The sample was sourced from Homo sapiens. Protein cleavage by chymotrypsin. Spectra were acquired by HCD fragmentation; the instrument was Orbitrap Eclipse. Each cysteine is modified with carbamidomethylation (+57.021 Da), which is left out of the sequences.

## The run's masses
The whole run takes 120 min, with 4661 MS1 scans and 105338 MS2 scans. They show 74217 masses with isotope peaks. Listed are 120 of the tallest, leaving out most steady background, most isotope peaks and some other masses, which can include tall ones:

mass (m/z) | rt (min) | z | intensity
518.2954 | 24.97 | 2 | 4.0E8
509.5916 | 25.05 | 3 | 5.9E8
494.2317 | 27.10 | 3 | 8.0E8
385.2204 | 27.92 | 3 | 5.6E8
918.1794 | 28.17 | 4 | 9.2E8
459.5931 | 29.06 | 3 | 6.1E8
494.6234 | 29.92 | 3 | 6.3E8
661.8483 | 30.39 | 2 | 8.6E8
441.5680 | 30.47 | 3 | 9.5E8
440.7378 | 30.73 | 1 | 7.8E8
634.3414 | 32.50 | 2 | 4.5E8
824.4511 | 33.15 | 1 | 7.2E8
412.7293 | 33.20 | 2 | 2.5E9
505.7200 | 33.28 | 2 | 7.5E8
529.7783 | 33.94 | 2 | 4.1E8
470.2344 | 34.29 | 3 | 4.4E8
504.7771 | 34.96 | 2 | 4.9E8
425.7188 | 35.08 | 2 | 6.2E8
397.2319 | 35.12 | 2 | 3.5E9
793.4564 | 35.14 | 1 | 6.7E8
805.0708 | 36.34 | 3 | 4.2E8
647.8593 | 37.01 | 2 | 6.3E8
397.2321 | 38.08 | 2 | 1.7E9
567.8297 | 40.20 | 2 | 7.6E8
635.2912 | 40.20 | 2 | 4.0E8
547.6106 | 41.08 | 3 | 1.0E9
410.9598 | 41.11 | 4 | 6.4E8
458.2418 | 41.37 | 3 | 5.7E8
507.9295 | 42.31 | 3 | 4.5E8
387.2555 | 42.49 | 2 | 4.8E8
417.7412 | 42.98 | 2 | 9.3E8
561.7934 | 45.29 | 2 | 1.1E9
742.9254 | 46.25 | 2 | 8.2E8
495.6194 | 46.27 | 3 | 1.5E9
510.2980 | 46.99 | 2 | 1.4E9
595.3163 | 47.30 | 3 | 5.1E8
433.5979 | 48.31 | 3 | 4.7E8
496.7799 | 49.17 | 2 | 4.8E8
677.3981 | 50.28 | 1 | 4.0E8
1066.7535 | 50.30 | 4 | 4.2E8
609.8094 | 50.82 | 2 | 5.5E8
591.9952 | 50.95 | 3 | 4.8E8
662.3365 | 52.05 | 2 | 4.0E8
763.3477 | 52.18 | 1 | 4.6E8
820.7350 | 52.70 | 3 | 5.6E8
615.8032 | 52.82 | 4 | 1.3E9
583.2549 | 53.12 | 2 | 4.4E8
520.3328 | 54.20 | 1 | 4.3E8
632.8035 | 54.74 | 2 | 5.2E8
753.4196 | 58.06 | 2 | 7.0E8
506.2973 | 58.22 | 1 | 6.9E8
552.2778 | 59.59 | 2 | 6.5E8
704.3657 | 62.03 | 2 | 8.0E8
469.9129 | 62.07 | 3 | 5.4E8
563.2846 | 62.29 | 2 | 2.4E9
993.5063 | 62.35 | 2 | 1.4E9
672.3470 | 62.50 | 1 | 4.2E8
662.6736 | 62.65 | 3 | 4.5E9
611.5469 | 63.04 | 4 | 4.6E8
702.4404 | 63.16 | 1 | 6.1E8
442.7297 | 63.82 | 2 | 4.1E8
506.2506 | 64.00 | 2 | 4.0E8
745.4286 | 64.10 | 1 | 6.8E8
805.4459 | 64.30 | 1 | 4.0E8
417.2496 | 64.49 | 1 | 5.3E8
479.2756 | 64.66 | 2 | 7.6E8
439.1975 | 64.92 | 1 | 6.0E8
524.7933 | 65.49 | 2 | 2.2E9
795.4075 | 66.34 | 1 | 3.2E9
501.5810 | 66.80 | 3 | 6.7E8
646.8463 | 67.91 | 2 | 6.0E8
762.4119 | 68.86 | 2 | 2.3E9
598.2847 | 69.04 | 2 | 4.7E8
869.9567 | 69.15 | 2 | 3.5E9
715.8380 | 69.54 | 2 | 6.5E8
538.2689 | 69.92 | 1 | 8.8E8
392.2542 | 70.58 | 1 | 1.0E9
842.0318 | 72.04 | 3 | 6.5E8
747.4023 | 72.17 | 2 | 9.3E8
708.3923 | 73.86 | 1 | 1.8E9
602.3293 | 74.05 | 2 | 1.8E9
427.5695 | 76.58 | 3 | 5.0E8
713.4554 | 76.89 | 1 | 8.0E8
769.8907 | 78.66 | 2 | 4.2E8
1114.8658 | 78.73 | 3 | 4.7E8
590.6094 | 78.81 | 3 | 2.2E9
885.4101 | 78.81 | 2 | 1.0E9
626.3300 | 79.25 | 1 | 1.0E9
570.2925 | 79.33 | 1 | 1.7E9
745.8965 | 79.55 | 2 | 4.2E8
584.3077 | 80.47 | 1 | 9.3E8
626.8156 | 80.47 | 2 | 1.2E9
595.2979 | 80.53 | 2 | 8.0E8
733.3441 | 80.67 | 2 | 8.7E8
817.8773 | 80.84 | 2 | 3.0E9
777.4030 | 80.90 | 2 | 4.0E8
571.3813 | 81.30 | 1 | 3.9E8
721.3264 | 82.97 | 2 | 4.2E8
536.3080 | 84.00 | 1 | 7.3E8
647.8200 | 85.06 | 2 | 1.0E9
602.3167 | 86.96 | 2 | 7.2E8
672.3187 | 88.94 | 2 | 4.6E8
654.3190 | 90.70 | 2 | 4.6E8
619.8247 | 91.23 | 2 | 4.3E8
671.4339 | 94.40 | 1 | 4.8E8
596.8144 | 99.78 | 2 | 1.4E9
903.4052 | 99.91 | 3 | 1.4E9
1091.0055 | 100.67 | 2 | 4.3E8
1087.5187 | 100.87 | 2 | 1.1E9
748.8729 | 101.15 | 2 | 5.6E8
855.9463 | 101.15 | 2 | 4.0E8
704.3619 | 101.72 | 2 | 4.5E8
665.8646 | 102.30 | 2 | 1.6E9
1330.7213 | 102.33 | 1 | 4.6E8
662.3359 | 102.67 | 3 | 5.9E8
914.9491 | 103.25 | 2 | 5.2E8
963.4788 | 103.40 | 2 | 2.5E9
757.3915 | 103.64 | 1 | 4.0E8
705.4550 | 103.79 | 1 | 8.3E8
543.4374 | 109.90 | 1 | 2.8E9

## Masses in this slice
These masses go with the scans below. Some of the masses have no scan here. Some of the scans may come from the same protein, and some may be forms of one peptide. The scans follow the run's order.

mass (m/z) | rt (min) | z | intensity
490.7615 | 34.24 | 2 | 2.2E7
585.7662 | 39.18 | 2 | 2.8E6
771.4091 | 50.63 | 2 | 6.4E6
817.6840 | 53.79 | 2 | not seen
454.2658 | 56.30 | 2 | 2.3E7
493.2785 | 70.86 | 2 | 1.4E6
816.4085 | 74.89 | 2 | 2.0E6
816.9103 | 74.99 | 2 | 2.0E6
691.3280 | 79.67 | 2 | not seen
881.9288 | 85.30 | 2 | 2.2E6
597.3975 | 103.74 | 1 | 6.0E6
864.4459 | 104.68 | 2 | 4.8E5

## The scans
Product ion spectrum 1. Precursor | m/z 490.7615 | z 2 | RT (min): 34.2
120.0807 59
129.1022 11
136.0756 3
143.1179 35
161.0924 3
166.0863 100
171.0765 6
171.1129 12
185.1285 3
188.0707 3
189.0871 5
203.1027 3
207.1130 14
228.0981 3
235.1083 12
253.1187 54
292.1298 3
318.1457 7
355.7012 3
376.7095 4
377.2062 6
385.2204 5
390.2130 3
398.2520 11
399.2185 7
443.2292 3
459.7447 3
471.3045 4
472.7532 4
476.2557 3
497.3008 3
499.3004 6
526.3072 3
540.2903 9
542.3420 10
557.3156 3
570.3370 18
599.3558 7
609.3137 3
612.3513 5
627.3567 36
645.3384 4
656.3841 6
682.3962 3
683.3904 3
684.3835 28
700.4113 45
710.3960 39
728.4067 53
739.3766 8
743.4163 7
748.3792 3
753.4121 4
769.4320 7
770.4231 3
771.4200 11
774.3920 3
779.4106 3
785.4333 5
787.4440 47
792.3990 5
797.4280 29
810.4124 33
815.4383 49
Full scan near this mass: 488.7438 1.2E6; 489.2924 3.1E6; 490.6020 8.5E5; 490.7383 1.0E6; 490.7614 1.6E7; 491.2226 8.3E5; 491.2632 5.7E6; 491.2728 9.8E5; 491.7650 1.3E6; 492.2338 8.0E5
Identified fragments:
mz,ion
166.0863,y1
253.1187,y2
739.3766,y7
810.4124,y8
171.1129,b2
398.2520,b4
499.3004,b5
570.3370,b6
627.3567,b7
728.4067,b8
815.4383,b9
235.1083,y2-H2O
792.3990,y8-H2O
710.3960,b8-H2O
355.7012,b8-H2O(2+)
797.4280,b9-H2O
399.2185,b9-H2O(2+)
143.1179,a2
471.3045,a5
542.3420,a6
700.4113,a8
787.4440,a9
161.0924,internal TS-CO
171.0765,internal TS-H2O
185.1285,internal LA
189.0871,internal TS
120.0807,F immonium
Top hit: GLARTAGTSF [secure]
Source protein: Mitogen-activated protein kinase 10 (MAPK10, P53779) (or a close relative)

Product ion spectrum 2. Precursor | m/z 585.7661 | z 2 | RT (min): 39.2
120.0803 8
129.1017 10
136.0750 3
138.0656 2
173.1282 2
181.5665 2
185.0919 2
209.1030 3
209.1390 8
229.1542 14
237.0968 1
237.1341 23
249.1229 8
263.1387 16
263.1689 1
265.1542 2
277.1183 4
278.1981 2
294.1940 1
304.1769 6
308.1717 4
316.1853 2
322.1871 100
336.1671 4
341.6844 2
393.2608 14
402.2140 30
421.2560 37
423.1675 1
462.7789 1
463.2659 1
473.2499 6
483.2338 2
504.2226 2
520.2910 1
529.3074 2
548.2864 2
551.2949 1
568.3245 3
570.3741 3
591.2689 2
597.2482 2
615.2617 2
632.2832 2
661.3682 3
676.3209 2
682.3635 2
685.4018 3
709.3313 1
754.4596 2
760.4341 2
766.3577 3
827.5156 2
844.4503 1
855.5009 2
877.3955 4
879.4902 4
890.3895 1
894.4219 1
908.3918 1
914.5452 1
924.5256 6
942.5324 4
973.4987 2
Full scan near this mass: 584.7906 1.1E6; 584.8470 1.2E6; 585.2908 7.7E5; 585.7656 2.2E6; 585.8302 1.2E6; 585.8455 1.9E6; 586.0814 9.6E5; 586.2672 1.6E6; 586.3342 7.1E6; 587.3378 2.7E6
Identified fragments:
mz,ion
263.1387,y2
423.1675,y3
709.3313,y6
766.3577,y7
894.4219,y8
277.1183,b2
908.3918,b8
877.3955,y8-NH3
890.3895,b8-H2O
249.1229,a2
120.0803,F immonium
Top hit: FEQGKGTCPF [probable]
Source protein: E3 ubiquitin-protein ligase makorin-2 (MKRN2, Q9H000)

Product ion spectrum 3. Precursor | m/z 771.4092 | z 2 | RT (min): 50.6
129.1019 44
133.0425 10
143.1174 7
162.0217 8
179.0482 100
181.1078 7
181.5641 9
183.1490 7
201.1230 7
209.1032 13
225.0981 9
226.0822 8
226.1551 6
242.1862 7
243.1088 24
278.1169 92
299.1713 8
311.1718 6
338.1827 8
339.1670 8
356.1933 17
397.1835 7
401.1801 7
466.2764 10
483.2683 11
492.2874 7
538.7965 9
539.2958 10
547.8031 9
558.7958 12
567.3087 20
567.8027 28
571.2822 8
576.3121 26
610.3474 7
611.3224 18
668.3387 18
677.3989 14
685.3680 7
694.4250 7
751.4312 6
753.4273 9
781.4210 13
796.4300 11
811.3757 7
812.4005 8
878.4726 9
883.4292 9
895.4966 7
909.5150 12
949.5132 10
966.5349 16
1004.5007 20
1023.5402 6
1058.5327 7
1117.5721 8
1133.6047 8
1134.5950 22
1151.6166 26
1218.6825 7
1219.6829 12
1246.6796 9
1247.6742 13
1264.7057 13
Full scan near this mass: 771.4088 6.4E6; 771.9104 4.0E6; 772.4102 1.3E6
Identified fragments:
mz,ion
179.0482,y1
278.1169,y2
1058.5327,y11
243.1088,b2
356.1933,b3
694.4250,b6
895.4966,b9
966.5349,b10
547.8031,b11(2+)
1151.6166,b12
576.3121,b12(2+)
1264.7057,b13
225.0981,b2-H2O
226.0822,b2-NH3
338.1827,b3-H2O
339.1670,b3-NH3
466.2764,b4-H2O
677.3989,b6-NH3
878.4726,b9-NH3
949.5132,b10-NH3
538.7965,b11-H2O(2+)
1133.6047,b12-H2O
1134.5950,b12-NH3
567.3087,b12-H2O(2+)
567.8027,b12-NH3(2+)
1246.6796,b13-H2O
1247.6742,b13-NH3
226.1551,internal KP
242.1862,internal LK
299.1713,internal QGI
133.0425,C(cam) immonium
539.2958,b11-H2O(2+) M+1
Top hit: QNLKPIGSGAQGIVC [secure]
Source protein: Mitogen-activated protein kinase 10 (MAPK10, P53779) (or a close relative)

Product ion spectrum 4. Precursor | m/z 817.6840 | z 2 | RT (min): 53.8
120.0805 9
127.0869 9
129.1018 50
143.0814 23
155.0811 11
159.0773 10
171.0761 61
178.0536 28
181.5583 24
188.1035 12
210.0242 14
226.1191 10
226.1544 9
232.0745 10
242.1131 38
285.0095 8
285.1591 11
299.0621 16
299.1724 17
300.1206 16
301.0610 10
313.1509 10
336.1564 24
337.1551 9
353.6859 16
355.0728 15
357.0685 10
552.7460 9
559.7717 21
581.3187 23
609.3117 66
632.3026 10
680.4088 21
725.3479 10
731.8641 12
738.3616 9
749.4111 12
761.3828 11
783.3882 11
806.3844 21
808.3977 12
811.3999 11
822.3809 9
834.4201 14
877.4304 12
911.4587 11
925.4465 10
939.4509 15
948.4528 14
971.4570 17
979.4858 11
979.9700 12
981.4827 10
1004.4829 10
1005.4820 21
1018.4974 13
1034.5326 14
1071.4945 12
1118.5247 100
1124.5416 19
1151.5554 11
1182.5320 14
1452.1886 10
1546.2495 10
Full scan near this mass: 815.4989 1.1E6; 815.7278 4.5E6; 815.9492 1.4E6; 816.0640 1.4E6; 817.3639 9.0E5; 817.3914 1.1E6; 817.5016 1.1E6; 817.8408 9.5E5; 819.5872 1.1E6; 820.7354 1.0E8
Identified fragments: -
Top hit: no peptide assigned

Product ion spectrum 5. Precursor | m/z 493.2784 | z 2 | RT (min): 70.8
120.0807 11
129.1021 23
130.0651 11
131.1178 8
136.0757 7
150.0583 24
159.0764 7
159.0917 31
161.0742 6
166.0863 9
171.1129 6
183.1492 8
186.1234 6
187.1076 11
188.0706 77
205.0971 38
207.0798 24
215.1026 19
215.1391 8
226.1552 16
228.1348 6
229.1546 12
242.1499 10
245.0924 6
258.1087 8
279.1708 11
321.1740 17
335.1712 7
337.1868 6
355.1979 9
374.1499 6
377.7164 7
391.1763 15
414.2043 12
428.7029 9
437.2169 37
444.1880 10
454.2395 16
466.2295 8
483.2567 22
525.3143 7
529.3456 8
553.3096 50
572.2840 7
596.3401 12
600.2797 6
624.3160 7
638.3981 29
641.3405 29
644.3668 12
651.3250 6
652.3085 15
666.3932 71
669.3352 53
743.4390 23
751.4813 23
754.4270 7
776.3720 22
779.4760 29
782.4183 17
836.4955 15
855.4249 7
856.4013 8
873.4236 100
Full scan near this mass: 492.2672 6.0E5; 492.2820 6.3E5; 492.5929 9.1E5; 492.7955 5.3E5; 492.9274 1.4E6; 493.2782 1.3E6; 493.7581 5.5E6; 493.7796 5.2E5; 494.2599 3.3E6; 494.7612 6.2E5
Identified fragments:
mz,ion
150.0583,y1
207.0798,y2
454.2395,b4
553.3096,b5
666.3932,b6
779.4760,b7
836.4955,b8
437.2169,b4-NH3
525.3143,a5
638.3981,a6
751.4813,a7
Top hit: RAPEVILGM [secure]
Source protein: Mitogen-activated protein kinase 10 (MAPK10, P53779) (or a close relative)

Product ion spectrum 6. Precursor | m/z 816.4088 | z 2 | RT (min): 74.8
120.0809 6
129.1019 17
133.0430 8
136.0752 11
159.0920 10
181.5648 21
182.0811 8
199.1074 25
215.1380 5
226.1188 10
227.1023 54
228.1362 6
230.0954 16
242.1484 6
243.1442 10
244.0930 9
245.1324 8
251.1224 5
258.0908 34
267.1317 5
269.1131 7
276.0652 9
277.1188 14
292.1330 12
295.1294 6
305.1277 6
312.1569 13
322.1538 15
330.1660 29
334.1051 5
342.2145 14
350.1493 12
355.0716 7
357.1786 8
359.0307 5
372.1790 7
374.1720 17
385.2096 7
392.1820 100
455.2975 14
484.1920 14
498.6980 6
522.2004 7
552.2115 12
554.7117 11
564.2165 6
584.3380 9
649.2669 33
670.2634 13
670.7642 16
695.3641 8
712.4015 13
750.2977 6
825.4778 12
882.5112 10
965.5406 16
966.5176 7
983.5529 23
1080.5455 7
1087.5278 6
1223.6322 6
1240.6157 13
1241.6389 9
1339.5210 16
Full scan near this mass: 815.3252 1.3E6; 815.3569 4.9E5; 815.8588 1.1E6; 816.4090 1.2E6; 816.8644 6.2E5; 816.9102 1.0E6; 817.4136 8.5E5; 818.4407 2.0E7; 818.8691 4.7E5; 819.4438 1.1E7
Identified fragments:
mz,ion
295.1294,y2
392.1820,y3
552.2115,y4
649.2669,y5
243.1442,b2
342.2145,b3
455.2975,b4
584.3380,b5
712.4015,b6
825.4778,b7
882.5112,b8
983.5529,b9
277.1188,y2-H2O
374.1720,y3-H2O
226.1188,b2-NH3
695.3641,b6-NH3
965.5406,b9-H2O
966.5176,b9-NH3
199.1074,internal TP
227.1023,internal PE
230.0954,internal PC-CO
242.1484,internal QL
258.0908,internal PC
120.0809,F immonium
133.0430,C(cam) immonium
Top hit: NKVIEQLGTPCPEF [secure]
Source protein: Mitogen-activated protein kinase 10 (MAPK10, P53779) (or a close relative)

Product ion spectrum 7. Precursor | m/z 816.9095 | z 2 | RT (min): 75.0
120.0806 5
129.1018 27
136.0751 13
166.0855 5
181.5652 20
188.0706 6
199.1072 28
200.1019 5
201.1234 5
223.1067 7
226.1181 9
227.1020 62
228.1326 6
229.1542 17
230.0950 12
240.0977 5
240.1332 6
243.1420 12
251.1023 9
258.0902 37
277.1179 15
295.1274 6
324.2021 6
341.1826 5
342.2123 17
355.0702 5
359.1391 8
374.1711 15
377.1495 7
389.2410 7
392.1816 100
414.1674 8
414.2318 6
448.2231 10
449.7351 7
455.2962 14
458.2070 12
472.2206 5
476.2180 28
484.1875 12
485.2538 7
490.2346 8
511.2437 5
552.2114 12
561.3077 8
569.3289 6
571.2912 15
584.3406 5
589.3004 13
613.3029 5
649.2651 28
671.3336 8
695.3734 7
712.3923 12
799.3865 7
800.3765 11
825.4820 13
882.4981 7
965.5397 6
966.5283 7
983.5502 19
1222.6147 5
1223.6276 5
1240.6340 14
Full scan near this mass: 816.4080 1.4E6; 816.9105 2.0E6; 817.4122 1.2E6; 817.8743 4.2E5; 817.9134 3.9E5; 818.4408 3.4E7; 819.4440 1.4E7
Identified fragments:
mz,ion
166.0855,y1
295.1274,y2
392.1816,y3
552.2114,y4
649.2651,y5
243.1420,b2
342.2123,b3
455.2962,b4
584.3406,b5
712.3923,b6
825.4820,b7
882.4981,b8
983.5502,b9
1240.6340,b11
277.1179,y2-H2O
374.1711,y3-H2O
226.1181,b2-NH3
324.2021,b3-H2O
695.3734,b6-NH3
965.5397,b9-H2O
966.5283,b9-NH3
1222.6147,b11-H2O
199.1072,internal TP
227.1020,internal PE
230.0950,internal PC-CO
258.0902,internal PC
359.1391,internal TPC
484.1875,internal PCPE
120.0806,F immonium
1223.6276,b11-H2O M+1
Top hit: NKVIEQLGTPCPEF with an M+1 precursor [secure]
Source protein: Mitogen-activated protein kinase 10 (MAPK10, P53779) (or a close relative)

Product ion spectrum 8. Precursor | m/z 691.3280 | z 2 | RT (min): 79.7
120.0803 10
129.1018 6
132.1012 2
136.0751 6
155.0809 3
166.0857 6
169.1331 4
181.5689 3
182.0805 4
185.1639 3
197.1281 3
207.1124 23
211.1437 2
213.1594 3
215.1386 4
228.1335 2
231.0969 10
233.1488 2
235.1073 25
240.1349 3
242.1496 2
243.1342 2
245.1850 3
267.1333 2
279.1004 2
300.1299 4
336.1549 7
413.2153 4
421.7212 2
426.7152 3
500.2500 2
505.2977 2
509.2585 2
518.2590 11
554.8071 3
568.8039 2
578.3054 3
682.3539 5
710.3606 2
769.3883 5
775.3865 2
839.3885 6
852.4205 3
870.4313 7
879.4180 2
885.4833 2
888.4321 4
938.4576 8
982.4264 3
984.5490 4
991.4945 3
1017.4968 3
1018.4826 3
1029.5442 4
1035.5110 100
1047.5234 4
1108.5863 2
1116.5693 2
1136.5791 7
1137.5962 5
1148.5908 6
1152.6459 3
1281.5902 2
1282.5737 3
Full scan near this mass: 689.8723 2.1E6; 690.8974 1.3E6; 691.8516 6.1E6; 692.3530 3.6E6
Identified fragments: -
Top hit: unidentified

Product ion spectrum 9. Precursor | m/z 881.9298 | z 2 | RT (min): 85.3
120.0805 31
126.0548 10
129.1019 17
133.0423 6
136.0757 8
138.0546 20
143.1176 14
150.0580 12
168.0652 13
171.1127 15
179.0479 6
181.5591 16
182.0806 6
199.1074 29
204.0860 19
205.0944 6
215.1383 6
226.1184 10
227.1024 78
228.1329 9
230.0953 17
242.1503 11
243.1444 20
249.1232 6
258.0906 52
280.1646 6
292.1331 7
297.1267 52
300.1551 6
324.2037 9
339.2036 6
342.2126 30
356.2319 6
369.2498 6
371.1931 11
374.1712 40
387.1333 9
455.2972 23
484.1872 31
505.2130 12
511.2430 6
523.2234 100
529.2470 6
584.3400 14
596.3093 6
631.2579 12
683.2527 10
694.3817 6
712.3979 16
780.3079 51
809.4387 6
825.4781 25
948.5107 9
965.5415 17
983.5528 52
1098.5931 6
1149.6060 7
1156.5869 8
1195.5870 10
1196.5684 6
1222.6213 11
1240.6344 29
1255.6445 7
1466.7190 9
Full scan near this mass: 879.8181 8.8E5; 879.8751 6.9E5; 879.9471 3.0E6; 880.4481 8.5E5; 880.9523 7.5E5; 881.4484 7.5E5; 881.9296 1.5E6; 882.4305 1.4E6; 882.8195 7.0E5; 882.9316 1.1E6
Relative to scan 6, this peptide measures about 131.04 Da heavier. Shared peaks include scan 6's b2, b3, b4, b5, b6, b7 and b9. Shifted by that mass: that scan's y3 to 523.2234 (y4 here), y4 to 683.2527 (y5 here), y5 to 780.3079 (y6 here).
Identified fragments:
mz,ion
150.0580,y1
297.1267,y2
523.2234,y4
683.2527,y5
780.3079,y6
243.1444,b2
342.2126,b3
455.2972,b4
584.3400,b5
712.3979,b6
825.4781,b7
983.5528,b9
1240.6344,b11
1466.7190,b13
505.2130,y4-H2O
226.1184,b2-NH3
324.2037,b3-H2O
694.3817,b6-H2O
965.5415,b9-H2O
1222.6213,b11-H2O
143.1176,internal LG-CO
171.1127,internal LG
199.1074,internal TP
227.1024,internal PE
230.0953,internal PC-CO
242.1503,internal QL
258.0906,internal PC
371.1931,internal IEQ
374.1712,internal PEF
387.1333,internal CPE
484.1872,internal PCPE
631.2579,internal PCPEF
120.0805,F immonium
133.0423,C(cam) immonium
Top hit: NKVIEQLGTPCPEFM [secure]
Source protein: Mitogen-activated protein kinase 10 (MAPK10, P53779) (or a close relative)

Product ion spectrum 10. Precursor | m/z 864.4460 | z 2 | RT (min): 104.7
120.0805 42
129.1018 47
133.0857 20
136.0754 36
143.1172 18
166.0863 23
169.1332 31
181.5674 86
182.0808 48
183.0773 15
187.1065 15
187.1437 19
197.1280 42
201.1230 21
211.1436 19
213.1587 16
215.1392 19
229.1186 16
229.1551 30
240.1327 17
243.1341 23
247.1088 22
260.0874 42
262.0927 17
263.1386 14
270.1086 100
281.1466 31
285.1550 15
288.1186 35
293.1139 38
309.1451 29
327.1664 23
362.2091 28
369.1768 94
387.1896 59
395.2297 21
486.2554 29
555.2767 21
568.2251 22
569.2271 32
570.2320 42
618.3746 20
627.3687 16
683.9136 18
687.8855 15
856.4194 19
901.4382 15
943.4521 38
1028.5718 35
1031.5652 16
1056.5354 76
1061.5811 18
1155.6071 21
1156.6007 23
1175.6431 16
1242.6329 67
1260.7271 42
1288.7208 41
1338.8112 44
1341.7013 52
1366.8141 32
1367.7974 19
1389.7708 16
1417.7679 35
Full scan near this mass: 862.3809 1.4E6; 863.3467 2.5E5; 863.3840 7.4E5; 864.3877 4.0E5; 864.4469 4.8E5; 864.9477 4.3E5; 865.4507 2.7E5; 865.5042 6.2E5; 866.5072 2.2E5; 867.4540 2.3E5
Identified fragments:
mz,ion
182.0808,y1
856.4194,y6
943.4521,y7
1056.5354,y8
1155.6071,y9
1242.6329,y10
1341.7013,y11
288.1186,b3
387.1896,b4
486.2554,b5
1028.5718,b10
1175.6431,b11
1288.7208,b12
1417.7679,b13
293.1139,y2-H2O
183.0773,b2-H2O
270.1086,b3-H2O
369.1768,b4-H2O
555.2767,b6-H2O
1260.7271,a12
1389.7708,a13
187.1065,internal SV
201.1230,internal IS
213.1587,internal VI
215.1392,internal LE-CO
243.1341,internal LE
120.0805,F immonium
136.0754,Y immonium
1156.6007,y9 M+1
Top hit: (ac)-SASVVSVISRFLEEY [secure]
Source protein: Dolichyl-diphosphooligosaccharide--protein glycosyltransferase subunit DAD1 (DAD1, P61803)

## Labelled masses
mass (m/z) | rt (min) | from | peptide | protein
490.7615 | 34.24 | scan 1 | GLARTAGTSF | MAPK10 (or a close relative)
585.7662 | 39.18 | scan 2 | FEQGKGTCPF | MKRN2
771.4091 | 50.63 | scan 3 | QNLKPIGSGAQGIVC | MAPK10 (or a close relative)
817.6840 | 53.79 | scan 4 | unknown | -
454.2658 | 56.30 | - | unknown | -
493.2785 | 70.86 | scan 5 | RAPEVILGM | MAPK10 (or a close relative)
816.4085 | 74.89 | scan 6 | NKVIEQLGTPCPEF | MAPK10 (or a close relative)
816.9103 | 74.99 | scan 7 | NKVIEQLGTPCPEF with an M+1 precursor | MAPK10 (or a close relative)
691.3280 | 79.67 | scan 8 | unknown | -
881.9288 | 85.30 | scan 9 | NKVIEQLGTPCPEFM | MAPK10 (or a close relative)
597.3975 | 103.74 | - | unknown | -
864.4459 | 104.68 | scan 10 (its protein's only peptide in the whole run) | (ac)-SASVVSVISRFLEEY | DAD1 (rests on one peptide)

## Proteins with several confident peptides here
- Scans 1, 3, 5, 6, 7 and 9: 5 peptides of Mitogen-activated protein kinase 10 (MAPK10, P53779). These scans cover residues 65-79, 209-218, 230-238 and 273-287 of its 464 residues. Each could also come from a close relative.